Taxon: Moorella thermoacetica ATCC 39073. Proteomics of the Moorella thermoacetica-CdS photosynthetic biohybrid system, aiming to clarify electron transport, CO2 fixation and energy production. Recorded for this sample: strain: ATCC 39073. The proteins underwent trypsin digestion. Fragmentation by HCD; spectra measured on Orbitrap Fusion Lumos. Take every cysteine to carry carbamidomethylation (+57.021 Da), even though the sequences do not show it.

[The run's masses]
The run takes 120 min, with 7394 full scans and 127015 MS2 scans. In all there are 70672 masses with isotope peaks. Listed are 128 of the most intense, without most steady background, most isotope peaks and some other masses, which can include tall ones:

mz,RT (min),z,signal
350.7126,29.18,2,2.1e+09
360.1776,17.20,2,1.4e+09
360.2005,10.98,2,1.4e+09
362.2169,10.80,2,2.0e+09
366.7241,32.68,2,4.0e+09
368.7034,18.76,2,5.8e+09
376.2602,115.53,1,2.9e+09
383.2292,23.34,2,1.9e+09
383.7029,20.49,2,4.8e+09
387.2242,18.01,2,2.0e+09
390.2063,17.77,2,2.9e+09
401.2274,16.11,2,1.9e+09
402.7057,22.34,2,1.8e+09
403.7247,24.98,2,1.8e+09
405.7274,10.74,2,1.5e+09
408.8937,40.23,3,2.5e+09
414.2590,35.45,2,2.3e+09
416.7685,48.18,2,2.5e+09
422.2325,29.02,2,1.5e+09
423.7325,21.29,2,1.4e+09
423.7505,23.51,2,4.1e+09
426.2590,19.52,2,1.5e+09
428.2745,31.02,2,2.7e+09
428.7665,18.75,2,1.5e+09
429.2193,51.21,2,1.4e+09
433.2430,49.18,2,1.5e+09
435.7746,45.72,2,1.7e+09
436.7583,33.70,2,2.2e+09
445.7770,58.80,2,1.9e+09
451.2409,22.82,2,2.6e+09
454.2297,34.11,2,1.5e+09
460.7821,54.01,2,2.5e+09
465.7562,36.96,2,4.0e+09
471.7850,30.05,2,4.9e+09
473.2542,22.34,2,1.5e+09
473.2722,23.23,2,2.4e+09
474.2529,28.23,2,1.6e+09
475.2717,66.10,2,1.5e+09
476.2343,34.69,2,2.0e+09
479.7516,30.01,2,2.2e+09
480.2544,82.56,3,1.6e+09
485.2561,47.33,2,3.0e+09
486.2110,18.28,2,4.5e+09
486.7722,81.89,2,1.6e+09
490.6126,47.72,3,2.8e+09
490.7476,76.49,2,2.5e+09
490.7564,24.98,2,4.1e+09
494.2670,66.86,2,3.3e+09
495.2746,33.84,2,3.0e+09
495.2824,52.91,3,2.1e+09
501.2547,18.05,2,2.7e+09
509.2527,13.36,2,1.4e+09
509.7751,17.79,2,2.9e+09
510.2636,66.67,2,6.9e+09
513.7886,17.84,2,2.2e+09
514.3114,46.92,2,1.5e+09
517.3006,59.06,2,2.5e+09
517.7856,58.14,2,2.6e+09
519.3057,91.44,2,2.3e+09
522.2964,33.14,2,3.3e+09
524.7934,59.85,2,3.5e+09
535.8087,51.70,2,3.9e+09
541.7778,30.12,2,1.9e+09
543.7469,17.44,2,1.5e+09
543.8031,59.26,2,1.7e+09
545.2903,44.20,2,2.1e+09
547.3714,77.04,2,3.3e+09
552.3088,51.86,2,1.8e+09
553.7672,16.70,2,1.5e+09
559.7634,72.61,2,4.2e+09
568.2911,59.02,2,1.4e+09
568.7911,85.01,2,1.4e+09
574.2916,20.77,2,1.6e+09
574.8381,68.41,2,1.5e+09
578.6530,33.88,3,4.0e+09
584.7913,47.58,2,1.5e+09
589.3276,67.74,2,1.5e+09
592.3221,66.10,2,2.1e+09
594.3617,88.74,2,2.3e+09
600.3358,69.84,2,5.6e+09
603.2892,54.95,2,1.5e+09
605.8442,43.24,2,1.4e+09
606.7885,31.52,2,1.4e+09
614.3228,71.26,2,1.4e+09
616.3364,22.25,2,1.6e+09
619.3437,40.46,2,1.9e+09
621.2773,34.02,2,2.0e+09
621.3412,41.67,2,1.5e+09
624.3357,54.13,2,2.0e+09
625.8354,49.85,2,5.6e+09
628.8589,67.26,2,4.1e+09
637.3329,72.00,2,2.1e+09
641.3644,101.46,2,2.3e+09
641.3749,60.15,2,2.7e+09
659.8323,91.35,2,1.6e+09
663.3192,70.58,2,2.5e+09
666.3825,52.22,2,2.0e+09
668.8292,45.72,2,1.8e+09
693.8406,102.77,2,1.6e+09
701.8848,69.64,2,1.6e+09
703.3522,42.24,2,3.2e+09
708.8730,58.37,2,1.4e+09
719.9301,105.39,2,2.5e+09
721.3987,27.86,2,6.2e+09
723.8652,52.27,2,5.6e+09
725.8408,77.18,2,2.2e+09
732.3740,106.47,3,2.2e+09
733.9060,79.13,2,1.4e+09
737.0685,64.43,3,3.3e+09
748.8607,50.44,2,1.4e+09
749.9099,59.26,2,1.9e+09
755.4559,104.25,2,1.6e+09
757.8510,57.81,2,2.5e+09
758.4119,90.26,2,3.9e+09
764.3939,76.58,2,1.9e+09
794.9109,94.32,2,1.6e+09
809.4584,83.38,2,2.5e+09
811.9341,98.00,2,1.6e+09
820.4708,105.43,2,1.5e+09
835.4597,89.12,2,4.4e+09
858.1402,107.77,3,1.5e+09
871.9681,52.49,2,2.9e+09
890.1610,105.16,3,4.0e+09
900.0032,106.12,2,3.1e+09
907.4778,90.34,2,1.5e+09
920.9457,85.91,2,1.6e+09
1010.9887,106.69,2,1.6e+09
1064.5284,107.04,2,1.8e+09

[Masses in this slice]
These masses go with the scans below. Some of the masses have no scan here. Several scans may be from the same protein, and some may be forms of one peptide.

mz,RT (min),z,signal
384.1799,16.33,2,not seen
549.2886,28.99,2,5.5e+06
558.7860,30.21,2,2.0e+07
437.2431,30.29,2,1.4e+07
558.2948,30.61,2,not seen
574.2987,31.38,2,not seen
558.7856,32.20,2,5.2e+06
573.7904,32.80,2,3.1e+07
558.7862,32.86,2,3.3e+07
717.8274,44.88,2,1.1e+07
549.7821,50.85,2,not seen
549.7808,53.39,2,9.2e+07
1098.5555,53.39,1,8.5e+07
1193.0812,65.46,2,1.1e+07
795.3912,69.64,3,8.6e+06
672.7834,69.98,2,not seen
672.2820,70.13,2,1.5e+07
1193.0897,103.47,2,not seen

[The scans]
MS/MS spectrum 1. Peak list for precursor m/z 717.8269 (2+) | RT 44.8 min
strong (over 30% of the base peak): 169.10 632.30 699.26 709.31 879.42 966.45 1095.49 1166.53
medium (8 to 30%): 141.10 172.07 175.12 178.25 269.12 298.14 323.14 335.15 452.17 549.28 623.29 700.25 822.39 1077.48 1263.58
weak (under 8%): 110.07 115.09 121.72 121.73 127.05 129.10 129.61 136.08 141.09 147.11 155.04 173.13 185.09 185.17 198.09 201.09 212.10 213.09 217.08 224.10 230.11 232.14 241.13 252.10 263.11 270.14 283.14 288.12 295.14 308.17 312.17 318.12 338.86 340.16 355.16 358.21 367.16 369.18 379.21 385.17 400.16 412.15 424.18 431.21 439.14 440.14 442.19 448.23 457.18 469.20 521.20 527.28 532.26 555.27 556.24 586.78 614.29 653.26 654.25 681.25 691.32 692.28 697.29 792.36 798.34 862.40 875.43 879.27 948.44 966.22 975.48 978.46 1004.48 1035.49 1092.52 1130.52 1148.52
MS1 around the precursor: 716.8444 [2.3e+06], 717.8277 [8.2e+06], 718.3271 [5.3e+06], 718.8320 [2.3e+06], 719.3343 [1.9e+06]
Peptide candidates:
1) GNPAESGLCTLCR - 99%
Fragment ions: [(966.45, "y8"), (1095.49, "y9"), (879.42, "y7"), (1166.53, "y10"), (632.30, "y11(2+)"), (709.31, "y5"), (169.10, "PA internal"), (298.14, "PAE internal"), (141.10, "PA-CO internal"), (1263.58, "y11"), (822.39, "y6"), (549.28, "y4"), (323.14, "b4-NH3"), (1077.48, "y9-H2O"), (335.15, "y2"), (269.12, "b3"), (175.12, "y1"), (172.07, "b2"), (623.29, "y11-H2O(2+)"), (452.17, "b5-NH3"), (252.10, "b3-NH3"), (448.23, "y3"), (385.17, "PAES internal"), (340.16, "b4"), (155.04, "b2-NH3"), (1148.52, "y10-H2O"), (241.13, "a3"), (312.17, "a4"), (212.10, "NP internal"), (318.12, "y2-NH3"), (948.44, "y8-H2O"), (469.20, "b5"), (556.24, "b6"), (201.09, "AE internal"), (431.21, "y3-NH3"), (288.12, "AES internal"), (217.08, "ES internal"), (442.19, "PAESG internal"), (283.14, "NPA internal"), (532.26, "y4-NH3")]

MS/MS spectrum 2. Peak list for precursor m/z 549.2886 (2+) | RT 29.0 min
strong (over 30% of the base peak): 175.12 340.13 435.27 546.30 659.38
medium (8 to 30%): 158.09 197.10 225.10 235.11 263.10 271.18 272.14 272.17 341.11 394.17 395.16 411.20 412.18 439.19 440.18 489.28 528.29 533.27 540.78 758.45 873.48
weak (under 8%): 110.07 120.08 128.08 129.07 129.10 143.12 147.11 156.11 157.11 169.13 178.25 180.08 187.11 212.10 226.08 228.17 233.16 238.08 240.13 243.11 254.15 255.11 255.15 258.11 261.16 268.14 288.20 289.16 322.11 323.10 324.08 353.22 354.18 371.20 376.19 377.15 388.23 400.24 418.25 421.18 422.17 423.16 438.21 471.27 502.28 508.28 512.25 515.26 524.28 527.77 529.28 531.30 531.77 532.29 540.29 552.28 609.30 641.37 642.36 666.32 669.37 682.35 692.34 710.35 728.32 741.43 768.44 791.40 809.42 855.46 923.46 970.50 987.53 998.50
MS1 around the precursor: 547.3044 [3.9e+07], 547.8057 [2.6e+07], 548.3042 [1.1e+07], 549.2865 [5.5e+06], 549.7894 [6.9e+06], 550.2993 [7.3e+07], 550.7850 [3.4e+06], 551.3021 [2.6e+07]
Peptide candidates:
1) QND(-18.01)VLGTVNR - 85%
Fragment ions: [(546.30, "y5"), (659.38, "y6"), (175.12, "y1"), (340.13, "b3"), (225.10, "b2-H2O"), (758.45, "y7"), (439.19, "b4"), (540.78, "precursor-NH3(2+)"), (489.28, "y4"), (272.14, "y2-NH3"), (158.09, "y1-NH3"), (528.29, "y5-H2O"), (411.20, "a4"), (552.28, "b5"), (388.23, "y3"), (323.10, "b3-NH3"), (641.37, "y6-H2O"), (540.29, "precursor-H2O(2+)"), (422.17, "b4-NH3"), (226.08, "b2-NH3"), (529.28, "y5-NH3"), (289.16, "y2"), (642.36, "y6-NH3"), (692.34, "b7-H2O"), (710.35, "b7"), (609.30, "b6"), (471.27, "y4-H2O"), (371.20, "y3-NH3"), (923.46, "b9"), (855.46, "y8"), (524.28, "a5"), (157.11, "y1-H2O"), (421.18, "b4-H2O"), (791.40, "b8-H2O"), (809.42, "b8"), (322.11, "b3-H2O"), (682.35, "a7"), (741.43, "y7-NH3"), (243.11, "b2")]

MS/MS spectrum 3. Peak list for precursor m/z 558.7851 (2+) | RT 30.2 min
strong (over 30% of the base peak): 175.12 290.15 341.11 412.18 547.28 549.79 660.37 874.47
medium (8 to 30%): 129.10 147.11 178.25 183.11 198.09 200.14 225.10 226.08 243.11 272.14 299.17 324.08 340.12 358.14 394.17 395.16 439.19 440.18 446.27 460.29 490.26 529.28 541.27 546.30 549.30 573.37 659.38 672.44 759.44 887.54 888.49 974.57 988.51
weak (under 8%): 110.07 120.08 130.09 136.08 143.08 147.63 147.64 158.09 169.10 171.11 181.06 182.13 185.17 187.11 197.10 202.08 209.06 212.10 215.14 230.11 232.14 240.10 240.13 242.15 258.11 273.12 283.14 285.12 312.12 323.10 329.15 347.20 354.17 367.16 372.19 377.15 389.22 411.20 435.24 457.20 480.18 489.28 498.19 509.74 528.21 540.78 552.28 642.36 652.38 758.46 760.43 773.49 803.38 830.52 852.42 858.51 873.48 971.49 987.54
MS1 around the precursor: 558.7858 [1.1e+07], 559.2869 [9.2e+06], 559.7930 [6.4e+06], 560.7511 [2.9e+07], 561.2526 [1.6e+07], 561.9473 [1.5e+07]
Relative to scan 2, this peptide measures about 18.99 Da heavier. Shared peaks include scan 2's b2 and y1. Moved by the same mass: that scan's y8 to 874.47.
Peptide candidates:
1) QNDVLGTVN(+0.98)R - 99%
Fragment ions: [(660.37, "y6"), (547.28, "y5"), (549.79, "precursor-H2O(2+)"), (341.11, "b3-NH3"), (175.12, "y1"), (290.15, "y2"), (874.47, "y8"), (759.44, "y7"), (340.12, "b3-H2O"), (226.08, "b2-NH3"), (440.18, "b4-NH3"), (225.10, "b2-H2O"), (439.19, "b4-H2O"), (358.14, "b3"), (988.51, "y9"), (272.14, "y2-H2O"), (490.26, "y4"), (529.28, "y5-H2O"), (243.11, "b2"), (389.22, "y3"), (158.09, "y1-NH3"), (273.12, "y2-NH3"), (552.28, "b5-H2O"), (642.36, "y6-H2O"), (457.20, "b4"), (329.15, "NDV internal"), (171.11, "LG internal"), (372.19, "y3-NH3"), (971.49, "y9-NH3")]

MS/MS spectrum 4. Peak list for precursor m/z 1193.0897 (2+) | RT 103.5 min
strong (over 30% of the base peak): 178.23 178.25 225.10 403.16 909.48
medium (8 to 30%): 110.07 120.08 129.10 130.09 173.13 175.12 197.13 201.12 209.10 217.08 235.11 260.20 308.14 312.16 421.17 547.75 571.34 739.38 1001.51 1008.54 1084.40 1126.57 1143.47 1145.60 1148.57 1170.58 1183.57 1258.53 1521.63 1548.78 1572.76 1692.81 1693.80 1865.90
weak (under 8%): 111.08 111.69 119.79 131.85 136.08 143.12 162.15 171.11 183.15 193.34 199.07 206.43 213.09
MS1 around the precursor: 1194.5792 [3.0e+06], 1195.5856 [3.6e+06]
Peptide candidates:
1) DFGTVTAGSSNTTHVGISYNSLR isolated at M+1 - 85%
Fragment ions: [(909.48, "y8"), (403.16, "b4-H2O"), (175.12, "y1"), (1693.80, "y16 isotope"), (235.11, "a2"), (1008.54, "y9"), (110.07, "imm H"), (1692.81, "y16"), (739.38, "y6"), (1145.60, "y10"), (421.17, "b4"), (1183.57, "precursor-H2O(2+)"), (1548.78, "y14"), (120.08, "imm F"), (136.08, "imm Y")]

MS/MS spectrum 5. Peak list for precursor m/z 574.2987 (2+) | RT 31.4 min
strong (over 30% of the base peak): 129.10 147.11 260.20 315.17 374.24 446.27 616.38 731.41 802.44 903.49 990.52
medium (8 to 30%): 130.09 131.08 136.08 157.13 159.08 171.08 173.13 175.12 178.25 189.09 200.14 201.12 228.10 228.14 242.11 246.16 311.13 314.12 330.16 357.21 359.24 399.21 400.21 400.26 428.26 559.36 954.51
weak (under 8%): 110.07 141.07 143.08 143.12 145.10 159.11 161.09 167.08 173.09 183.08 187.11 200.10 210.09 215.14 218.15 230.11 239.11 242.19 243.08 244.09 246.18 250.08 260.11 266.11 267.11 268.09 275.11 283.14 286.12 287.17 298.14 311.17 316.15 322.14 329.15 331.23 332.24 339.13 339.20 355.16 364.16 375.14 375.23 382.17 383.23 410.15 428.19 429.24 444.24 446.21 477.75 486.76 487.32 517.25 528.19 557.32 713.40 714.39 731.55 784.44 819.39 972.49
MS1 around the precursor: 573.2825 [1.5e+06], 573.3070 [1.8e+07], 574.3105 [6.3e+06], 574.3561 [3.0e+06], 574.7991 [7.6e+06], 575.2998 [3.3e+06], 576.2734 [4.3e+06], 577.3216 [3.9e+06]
Peptide candidates: not identified
Seems to contain ions of: GTSTADGLSIAR, charge 2, m/z 574.80; its peaks: b2 159.08, y1 175.12, y2 246.16, y3 359.24, y4 446.27, y5 559.36, y6 616.38, y7 731.41, y8 802.44, y9 903.49, y10 990.52

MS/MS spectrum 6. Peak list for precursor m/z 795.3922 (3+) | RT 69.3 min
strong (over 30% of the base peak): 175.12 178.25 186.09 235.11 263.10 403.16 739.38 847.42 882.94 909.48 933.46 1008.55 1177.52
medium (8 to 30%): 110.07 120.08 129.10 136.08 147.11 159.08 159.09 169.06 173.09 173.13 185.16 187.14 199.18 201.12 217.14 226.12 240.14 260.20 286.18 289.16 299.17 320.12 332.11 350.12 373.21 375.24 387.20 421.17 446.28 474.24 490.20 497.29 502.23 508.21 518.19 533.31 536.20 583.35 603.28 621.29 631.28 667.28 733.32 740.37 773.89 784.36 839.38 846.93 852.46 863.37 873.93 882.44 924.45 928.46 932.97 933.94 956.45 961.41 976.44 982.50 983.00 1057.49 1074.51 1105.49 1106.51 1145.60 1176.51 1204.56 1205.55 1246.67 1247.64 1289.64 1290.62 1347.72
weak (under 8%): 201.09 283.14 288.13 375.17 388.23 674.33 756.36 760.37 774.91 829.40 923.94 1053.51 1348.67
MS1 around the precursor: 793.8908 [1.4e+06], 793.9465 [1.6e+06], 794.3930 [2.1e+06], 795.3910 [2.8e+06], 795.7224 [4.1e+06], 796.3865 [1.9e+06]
Peptide candidates:
1) DFGTVTAGSSNTTHVGISYNSLR - 99%
Fragment ions: [(235.11, "a2"), (909.48, "y8"), (403.16, "b4-H2O"), (1008.55, "y9"), (739.38, "y6"), (263.10, "b2"), (882.94, "y17(2+) isotope"), (175.12, "y1"), (1145.60, "y10"), (932.97, "y18(2+)"), (882.44, "y17(2+)"), (320.12, "b3"), (983.00, "y19(2+) isotope"), (1246.67, "y11"), (846.93, "y16(2+)"), (375.24, "y3"), (120.08, "imm F"), (924.45, "y18-NH3(2+)"), (982.50, "y19(2+)"), (421.17, "b4"), (136.08, "imm Y"), (110.07, "imm H"), (373.21, "TVTA internal"), (502.23, "b5-H2O"), (621.29, "b6"), (852.46, "y7"), (1347.72, "y12"), (873.93, "y17-NH3(2+)"), (603.28, "b6-H2O"), (923.94, "y18-H2O(2+)")]

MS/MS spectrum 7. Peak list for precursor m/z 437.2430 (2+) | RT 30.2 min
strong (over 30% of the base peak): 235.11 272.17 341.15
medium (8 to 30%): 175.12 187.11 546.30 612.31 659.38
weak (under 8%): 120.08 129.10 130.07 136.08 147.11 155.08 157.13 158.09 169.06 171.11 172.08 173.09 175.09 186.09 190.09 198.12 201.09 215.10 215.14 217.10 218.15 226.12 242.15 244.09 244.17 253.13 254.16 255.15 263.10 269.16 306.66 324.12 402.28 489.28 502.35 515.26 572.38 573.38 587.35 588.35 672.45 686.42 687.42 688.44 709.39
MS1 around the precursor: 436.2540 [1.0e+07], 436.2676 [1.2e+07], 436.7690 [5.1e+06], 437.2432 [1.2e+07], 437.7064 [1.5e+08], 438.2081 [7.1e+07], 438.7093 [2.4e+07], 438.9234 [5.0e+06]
Compared with scan 2, this peptide measures about 224.09 Da lighter. The peaks in common include that scan's y1, y4, y5 and y6. Shifted by that mass: that scan's b4 to 215.10 (b2 here).
Peptide candidates:
1) DVLGTVNR - 65%
Fragment ions: [(175.12, "y1"), (187.11, "a2"), (546.30, "y5"), (659.38, "y6"), (215.10, "b2"), (489.28, "y4"), (158.09, "y1-NH3")]

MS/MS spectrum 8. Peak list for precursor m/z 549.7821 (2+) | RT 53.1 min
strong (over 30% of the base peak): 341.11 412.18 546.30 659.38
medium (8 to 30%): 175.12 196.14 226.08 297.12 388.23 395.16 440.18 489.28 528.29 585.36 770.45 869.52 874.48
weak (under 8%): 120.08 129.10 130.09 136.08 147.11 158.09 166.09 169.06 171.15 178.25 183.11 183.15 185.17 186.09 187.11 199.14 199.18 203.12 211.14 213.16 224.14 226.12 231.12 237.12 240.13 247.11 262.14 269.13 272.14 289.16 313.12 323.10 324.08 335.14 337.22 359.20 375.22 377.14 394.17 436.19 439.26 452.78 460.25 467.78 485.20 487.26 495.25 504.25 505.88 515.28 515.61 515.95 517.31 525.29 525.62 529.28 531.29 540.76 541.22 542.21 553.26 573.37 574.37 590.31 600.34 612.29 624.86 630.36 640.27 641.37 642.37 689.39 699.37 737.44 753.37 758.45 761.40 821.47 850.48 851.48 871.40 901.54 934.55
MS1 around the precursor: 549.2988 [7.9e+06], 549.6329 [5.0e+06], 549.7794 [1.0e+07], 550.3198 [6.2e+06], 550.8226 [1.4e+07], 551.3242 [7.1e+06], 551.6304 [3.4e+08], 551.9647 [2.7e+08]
Compared with scan 2, this peptide measures about 0.99 Da heavier. The peaks in common include scan 2's y1, y2, y3, y4, y5, y6 and y7. Moved by the same mass: that scan's b3 to 341.11, b4 to 440.18, b5 to 553.26.
Peptide candidates:
1) (-17.03)-QNDVLGTVNR - 99%
Fragment ions: [(546.30, "y5"), (659.38, "y6"), (412.18, "a4"), (341.11, "b3"), (440.18, "b4"), (388.23, "y3"), (489.28, "y4"), (528.29, "y5-H2O"), (175.12, "y1"), (226.08, "b2"), (641.37, "y6-H2O"), (289.16, "y2"), (272.14, "y2-NH3"), (529.28, "y5-NH3"), (758.45, "y7"), (185.17, "VL-CO internal"), (324.08, "b3-NH3"), (553.26, "b5"), (213.16, "VL internal"), (158.09, "y1-NH3"), (313.12, "a3"), (323.10, "b3-H2O")]
Another precursor seems to contribute: MVVGLIQPSR, charge 2, m/z 550.32; its peaks: b2 231.12, y3 359.20, y4 487.26, y7 770.45, y8 869.52

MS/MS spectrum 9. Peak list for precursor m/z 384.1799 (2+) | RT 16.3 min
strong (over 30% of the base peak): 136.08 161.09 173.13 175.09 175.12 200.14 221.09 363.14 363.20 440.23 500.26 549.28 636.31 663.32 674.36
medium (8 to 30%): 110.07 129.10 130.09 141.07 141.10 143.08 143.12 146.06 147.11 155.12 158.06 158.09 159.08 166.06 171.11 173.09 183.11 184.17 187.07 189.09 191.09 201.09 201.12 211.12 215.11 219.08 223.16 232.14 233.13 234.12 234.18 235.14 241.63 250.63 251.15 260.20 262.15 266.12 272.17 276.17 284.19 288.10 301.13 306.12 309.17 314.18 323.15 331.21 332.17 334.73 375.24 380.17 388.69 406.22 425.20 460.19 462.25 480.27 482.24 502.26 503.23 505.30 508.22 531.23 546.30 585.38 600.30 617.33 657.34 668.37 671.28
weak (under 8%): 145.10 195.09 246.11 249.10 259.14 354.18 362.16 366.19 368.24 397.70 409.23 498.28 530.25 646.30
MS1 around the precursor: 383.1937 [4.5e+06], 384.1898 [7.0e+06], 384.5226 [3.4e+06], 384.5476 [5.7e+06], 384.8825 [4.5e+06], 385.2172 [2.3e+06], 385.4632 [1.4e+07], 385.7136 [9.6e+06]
Peptide candidates:
1) MSSMVGR - 99%
Fragment ions: [(175.12, "y1"), (636.31, "y6"), (549.28, "y5"), (191.09, "a2"), (158.09, "y1-NH3"), (331.21, "y3"), (462.25, "y4"), (288.10, "b3-H2O"), (232.14, "y2"), (219.08, "b2"), (215.11, "y2-NH3"), (314.18, "y3-NH3")]

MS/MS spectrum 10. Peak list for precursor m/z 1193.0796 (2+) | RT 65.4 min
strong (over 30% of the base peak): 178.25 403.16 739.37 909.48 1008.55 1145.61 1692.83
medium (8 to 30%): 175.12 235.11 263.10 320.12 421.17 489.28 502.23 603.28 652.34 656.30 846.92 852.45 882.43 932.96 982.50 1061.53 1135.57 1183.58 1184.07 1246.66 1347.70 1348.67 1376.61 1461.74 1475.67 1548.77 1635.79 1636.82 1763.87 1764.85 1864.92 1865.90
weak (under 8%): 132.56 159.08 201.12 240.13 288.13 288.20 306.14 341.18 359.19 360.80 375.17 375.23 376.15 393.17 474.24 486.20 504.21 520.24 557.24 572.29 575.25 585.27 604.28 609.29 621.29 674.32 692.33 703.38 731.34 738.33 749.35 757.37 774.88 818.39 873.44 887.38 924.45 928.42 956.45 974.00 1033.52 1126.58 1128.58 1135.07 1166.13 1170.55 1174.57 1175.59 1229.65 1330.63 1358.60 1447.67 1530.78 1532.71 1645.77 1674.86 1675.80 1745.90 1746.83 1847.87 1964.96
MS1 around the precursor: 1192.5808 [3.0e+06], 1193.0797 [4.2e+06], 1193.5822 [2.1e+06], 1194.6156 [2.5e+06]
Peptide candidates:
1) DFGTVTAGSSNTTHVGISYNSLR isolated at M+1 - 99%
Fragment ions: [(909.48, "y8"), (739.37, "y6"), (1008.55, "y9"), (1692.83, "y16"), (1145.61, "y10"), (403.16, "b4-H2O"), (1864.92, "y18"), (1763.87, "y17"), (1184.07, "precursor-NH3(2+)"), (1246.66, "y11"), (421.17, "b4"), (932.96, "y18(2+)"), (1548.77, "y14"), (502.23, "b5-H2O"), (1635.79, "y15"), (235.11, "a2"), (263.10, "b2"), (846.92, "y16(2+)"), (882.43, "y17(2+)"), (1183.58, "precursor-H2O(2+)"), (1475.67, "b15"), (1347.70, "y12"), (1461.74, "y13"), (175.12, "y1"), (320.12, "b3"), (1135.57, "y22(2+) isotope"), (982.50, "y19(2+)"), (1376.61, "b14"), (603.28, "b6-H2O"), (489.28, "y4"), (1061.53, "y21(2+)"), (652.34, "y5"), (852.45, "y7"), (818.39, "y15(2+)"), (1358.60, "b14-H2O"), (924.45, "y18-NH3(2+)"), (674.32, "b7-H2O"), (359.19, "GTVT internal"), (1645.77, "b17"), (1675.80, "y16-NH3"), (621.29, "b6"), (1135.07, "y22(2+)"), (393.17, "a4"), (774.88, "y14(2+)"), (520.24, "b5"), (692.33, "b7"), (1847.87, "y18-NH3"), (288.13, "FGT-H2O internal"), (1532.71, "b16"), (306.14, "FGT internal"), (1746.83, "y17-NH3"), (375.23, "y3"), (731.34, "b8-H2O"), (201.12, "TV internal"), (749.35, "b8"), (1530.78, "y14-H2O"), (738.33, "b15(2+)"), (1128.58, "y10-NH3"), (873.44, "y17-H2O(2+)"), (159.08, "GT internal"), (288.20, "y2")]

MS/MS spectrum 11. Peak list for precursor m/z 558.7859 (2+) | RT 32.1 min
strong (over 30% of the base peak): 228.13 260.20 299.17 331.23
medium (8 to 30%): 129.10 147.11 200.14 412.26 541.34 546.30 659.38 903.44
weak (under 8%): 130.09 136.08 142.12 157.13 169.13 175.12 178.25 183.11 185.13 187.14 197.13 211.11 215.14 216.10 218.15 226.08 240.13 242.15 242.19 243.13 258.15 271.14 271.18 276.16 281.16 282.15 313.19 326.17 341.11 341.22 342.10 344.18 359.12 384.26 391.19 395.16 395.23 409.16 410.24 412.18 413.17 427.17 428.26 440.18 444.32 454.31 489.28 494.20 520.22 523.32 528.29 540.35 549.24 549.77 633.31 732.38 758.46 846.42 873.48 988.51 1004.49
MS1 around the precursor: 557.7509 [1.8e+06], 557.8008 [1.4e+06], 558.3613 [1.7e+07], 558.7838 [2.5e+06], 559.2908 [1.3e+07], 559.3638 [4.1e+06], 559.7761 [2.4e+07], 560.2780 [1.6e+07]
Compared with scan 8, this peptide measures about 18.01 Da heavier. The peaks in common include that scan's y1, y4, y5, y6 and y7. Moved by the same mass: that scan's b3 to 359.12.
Peptide candidates:
1) QN(+0.98)DVLGTVNR - 80%
2) Q(+0.98)NDVLGTVNR - 10%
Fragment ions for the leading candidate: [(546.30, "y5"), (659.38, "y6"), (341.11, "b3-H2O"), (758.46, "y7"), (549.77, "precursor-H2O(2+)"), (873.48, "y8"), (359.12, "b3"), (175.12, "y1"), (226.08, "b2-H2O"), (440.18, "b4-H2O"), (489.28, "y4"), (342.10, "b3-NH3"), (988.51, "y9"), (528.29, "y5-H2O"), (216.10, "a2")]

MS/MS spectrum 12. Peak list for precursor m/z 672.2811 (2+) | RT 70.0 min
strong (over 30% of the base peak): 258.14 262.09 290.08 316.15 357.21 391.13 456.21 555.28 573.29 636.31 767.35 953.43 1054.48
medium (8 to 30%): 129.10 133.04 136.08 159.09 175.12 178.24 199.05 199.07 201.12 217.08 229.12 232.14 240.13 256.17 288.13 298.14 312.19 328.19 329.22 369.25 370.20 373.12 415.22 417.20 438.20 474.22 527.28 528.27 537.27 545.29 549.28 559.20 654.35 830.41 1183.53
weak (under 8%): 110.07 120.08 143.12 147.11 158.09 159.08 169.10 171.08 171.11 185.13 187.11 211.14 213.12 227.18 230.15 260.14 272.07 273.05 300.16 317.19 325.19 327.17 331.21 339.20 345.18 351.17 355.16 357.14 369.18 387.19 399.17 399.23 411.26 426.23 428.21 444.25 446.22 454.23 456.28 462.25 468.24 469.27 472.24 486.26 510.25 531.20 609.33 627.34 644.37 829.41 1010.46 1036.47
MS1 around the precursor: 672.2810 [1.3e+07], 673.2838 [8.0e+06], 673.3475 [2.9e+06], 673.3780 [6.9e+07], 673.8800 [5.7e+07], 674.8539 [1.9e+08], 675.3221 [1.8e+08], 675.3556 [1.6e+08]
Compared with scan 9, the neutral mass is about 576.20 Da heavier. The peaks in common include scan 9's y1, y2, y3, y4, y5 and y6.
Peptide candidates:
1) CETWMSSMVGR - 99%
Fragment ions: [(767.35, "y7"), (1054.48, "y9"), (953.43, "y8"), (636.31, "y6"), (290.08, "b2"), (391.13, "b3"), (262.09, "a2"), (373.12, "b3-H2O"), (175.12, "y1"), (549.28, "y5"), (232.14, "y2"), (159.09, "imm W"), (133.04, "a1"), (288.13, "TW internal"), (559.20, "b4-H2O"), (1183.53, "y10"), (462.25, "y4"), (331.21, "y3"), (260.14, "TW-CO internal"), (1036.47, "y9-H2O"), (272.07, "b2-H2O"), (158.09, "y1-NH3")]

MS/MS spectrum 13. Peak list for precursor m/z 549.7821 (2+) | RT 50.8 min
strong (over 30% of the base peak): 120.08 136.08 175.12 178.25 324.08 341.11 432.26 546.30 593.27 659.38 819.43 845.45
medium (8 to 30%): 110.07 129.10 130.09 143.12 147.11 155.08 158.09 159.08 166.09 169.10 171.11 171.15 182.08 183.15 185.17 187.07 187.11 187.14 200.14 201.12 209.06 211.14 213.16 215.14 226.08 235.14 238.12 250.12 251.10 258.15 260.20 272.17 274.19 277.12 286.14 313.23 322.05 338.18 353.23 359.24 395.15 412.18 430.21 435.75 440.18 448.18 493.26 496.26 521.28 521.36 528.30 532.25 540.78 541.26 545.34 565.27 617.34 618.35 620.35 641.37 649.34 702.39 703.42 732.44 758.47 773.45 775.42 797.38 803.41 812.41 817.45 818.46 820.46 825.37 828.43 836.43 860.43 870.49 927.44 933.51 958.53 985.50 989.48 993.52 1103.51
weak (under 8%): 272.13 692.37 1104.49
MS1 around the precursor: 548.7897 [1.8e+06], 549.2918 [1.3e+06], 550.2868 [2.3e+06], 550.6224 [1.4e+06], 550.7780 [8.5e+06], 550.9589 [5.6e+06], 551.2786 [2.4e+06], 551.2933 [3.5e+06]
Same precursor as scan 8, but 2 min earlier. The peaks in common include scan 8's b2, b3, b4, y1, y5 and y6.
Peptide candidates:
1) (-17.03)-QNDVLGTVNR - 99%
Fragment ions: [(546.30, "y5"), (659.38, "y6"), (341.11, "b3"), (175.12, "y1"), (324.08, "b3-NH3"), (412.18, "a4"), (440.18, "b4"), (158.09, "y1-NH3"), (209.06, "b2-NH3"), (641.37, "y6-H2O"), (226.08, "b2"), (258.15, "GTV internal"), (272.13, "y2-NH3")]
Another precursor seems to contribute: RGESYPLGENISIGR, charge 3, m/z 549.96; its peaks: b4 430.21, y4 432.26, y5 545.34, b5 593.27, b7 803.41, y8 845.45, b8 860.43, y9 958.53, b10 1103.51

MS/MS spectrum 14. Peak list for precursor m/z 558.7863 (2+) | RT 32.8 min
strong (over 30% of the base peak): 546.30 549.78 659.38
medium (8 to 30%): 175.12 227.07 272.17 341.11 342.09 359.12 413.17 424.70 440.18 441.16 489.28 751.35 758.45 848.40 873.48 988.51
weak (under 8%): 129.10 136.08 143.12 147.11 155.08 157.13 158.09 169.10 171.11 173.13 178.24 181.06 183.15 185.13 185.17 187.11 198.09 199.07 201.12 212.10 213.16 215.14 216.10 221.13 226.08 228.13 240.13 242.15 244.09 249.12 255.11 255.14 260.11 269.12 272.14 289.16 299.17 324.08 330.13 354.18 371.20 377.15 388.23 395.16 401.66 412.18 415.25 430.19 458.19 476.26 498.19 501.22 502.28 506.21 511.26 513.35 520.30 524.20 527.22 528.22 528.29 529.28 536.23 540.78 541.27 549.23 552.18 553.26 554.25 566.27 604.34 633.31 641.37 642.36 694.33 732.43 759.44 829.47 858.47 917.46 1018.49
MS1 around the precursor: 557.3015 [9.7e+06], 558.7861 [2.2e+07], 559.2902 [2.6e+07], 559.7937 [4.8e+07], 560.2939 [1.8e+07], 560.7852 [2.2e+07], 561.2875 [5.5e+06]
Against scan 8, the neutral mass is about 18.01 Da heavier. Recurring here: scan 8's y1, y2, y3, y4, y5, y6 and y7. Moved by the same mass: that scan's b2 to 244.09, b3 to 359.12, b4 to 458.19.
Peptide candidates:
1) QN(+0.98)DVLGTVNR - 99%
Fragment ions: [(546.30, "y5"), (659.38, "y6"), (549.78, "precursor-H2O(2+)"), (873.48, "y8"), (341.11, "b3-H2O"), (758.45, "y7"), (175.12, "y1"), (359.12, "b3"), (342.09, "b3-NH3"), (988.51, "y9"), (440.18, "b4-H2O"), (441.16, "b4-NH3"), (489.28, "y4"), (227.07, "b2-NH3"), (272.14, "y2-NH3"), (244.09, "b2"), (388.23, "y3"), (226.08, "b2-H2O"), (528.29, "y5-H2O"), (458.19, "b4"), (289.16, "y2"), (642.36, "y6-NH3"), (641.37, "y6-H2O"), (430.19, "a4"), (143.12, "LG-CO internal"), (553.26, "b5-H2O"), (173.13, "TV-CO internal"), (216.10, "a2"), (171.11, "LG internal"), (371.20, "y3-NH3"), (158.09, "y1-NH3"), (330.13, "N(+0.98)DV internal"), (185.17, "VL-CO internal"), (201.12, "TV internal"), (213.16, "VL internal"), (554.25, "b5-NH3")]

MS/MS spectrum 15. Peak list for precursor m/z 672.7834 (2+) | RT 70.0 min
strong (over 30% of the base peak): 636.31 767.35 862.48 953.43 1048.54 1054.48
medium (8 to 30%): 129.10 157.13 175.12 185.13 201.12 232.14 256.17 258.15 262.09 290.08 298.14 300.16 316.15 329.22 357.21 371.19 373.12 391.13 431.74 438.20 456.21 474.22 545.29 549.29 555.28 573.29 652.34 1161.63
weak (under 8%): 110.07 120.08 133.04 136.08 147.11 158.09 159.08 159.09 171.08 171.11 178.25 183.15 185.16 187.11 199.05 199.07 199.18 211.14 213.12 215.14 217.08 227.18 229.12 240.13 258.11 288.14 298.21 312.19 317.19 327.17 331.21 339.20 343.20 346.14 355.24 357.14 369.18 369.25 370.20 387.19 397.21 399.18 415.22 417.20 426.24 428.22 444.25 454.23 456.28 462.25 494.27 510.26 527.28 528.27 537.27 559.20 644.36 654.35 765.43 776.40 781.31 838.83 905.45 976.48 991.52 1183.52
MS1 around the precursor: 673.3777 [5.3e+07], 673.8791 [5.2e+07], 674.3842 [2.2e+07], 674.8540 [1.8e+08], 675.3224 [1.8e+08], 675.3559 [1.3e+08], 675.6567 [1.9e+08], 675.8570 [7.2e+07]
Peptide candidates:
1) CETWMSSMVGR isolated at M+1 - 99%
Fragment ions: [(767.35, "y7"), (636.31, "y6"), (1054.48, "y9"), (953.43, "y8"), (290.08, "b2"), (391.13, "b3"), (262.09, "a2"), (175.12, "y1"), (373.12, "b3-H2O"), (232.14, "y2"), (549.29, "y5"), (133.04, "a1"), (159.09, "imm W"), (331.21, "y3"), (559.20, "b4-H2O"), (288.14, "MVG internal"), (462.25, "y4"), (158.09, "y1-NH3"), (1183.52, "y10")]

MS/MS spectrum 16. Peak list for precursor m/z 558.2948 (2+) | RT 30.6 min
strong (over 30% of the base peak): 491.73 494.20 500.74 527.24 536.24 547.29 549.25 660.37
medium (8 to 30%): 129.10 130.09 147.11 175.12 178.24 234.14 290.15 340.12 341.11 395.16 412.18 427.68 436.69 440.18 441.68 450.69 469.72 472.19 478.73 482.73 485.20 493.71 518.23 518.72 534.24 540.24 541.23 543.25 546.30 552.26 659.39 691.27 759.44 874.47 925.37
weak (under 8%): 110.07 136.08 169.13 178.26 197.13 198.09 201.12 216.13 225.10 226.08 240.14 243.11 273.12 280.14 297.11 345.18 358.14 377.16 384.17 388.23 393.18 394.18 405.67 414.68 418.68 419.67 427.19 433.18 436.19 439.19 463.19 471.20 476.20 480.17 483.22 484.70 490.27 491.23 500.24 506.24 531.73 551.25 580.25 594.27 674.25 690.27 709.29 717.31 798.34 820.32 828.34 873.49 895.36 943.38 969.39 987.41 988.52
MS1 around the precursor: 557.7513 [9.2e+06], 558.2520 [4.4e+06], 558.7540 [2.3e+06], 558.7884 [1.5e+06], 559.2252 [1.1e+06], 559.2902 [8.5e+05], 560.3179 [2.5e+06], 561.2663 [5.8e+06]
Relative to scan 3, this peptide measures about 0.98 Da lighter. Recurring here: that scan's b2, b3 and y1. Shifted by that mass: scan 3's y3 to 388.23, y5 to 546.30, y6 to 659.39, y8 to 873.49.
Peptide candidates:
1) QNDVLGTVNR - 90%
Fragment ions: [(175.12, "y1"), (341.11, "b3-NH3"), (659.39, "y6"), (546.30, "y5"), (440.18, "b4-NH3"), (340.12, "b3-H2O"), (358.14, "b3"), (226.08, "b2-NH3"), (873.49, "y8"), (388.23, "y3"), (439.19, "b4-H2O"), (225.10, "b2-H2O"), (243.11, "b2")]

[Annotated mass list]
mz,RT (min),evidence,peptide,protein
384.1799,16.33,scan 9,MSSMVGR,Glutamate synthase (NADPH) GltB2 subunit (Q2RJ96)
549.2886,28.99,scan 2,QND(-18.01)VLGTVNR,Glutamate synthase (NADPH) GltB2 subunit (Q2RJ96)
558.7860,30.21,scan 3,QNDVLGTVN(+0.98)R,Glutamate synthase (NADPH) GltB2 subunit (Q2RJ96)
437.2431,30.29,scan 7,DVLGTVNR (uncertain),"Glutamate synthase (NADPH) GltB2 subunit (Q2RJ96), if the peptide is right"
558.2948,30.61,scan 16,QNDVLGTVNR,Glutamate synthase (NADPH) GltB2 subunit (Q2RJ96)
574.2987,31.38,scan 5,unknown,-
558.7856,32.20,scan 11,QN(+0.98)DVLGTVNR (site uncertain),Glutamate synthase (NADPH) GltB2 subunit (Q2RJ96)
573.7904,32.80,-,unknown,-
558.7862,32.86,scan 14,QN(+0.98)DVLGTVNR,Glutamate synthase (NADPH) GltB2 subunit (Q2RJ96)
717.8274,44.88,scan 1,GNPAESGLCTLCR,Glutamate synthase (NADPH) GltB2 subunit (Q2RJ96)
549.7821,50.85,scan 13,(-17.03)-QNDVLGTVNR,Glutamate synthase (NADPH) GltB2 subunit (Q2RJ96)
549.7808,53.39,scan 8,(-17.03)-QNDVLGTVNR,Glutamate synthase (NADPH) GltB2 subunit (Q2RJ96)
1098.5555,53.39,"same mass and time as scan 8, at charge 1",(-17.03)-QNDVLGTVNR,Glutamate synthase (NADPH) GltB2 subunit (Q2RJ96)
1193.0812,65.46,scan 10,DFGTVTAGSSNTTHVGISYNSLR isolated at M+1,Glutamate synthase (NADPH) GltB2 subunit (Q2RJ96)
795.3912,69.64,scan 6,DFGTVTAGSSNTTHVGISYNSLR,Glutamate synthase (NADPH) GltB2 subunit (Q2RJ96)
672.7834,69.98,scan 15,CETWMSSMVGR isolated at M+1,Glutamate synthase (NADPH) GltB2 subunit (Q2RJ96)
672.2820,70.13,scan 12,CETWMSSMVGR,Glutamate synthase (NADPH) GltB2 subunit (Q2RJ96)
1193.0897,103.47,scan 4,DFGTVTAGSSNTTHVGISYNSLR isolated at M+1,Glutamate synthase (NADPH) GltB2 subunit (Q2RJ96)

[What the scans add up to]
- Scans 1, 2, 3, 4, 6, 8, 9, 10, 11, 12, 13, 14, 15 and 16: 5 peptides of Glutamate synthase (NADPH) GltB2 subunit (Moth_1179, Q2RJ96). These scans cover residues 7-29, 36-46 and 53-75 of its 546 residues. Scan 7 may belong here too.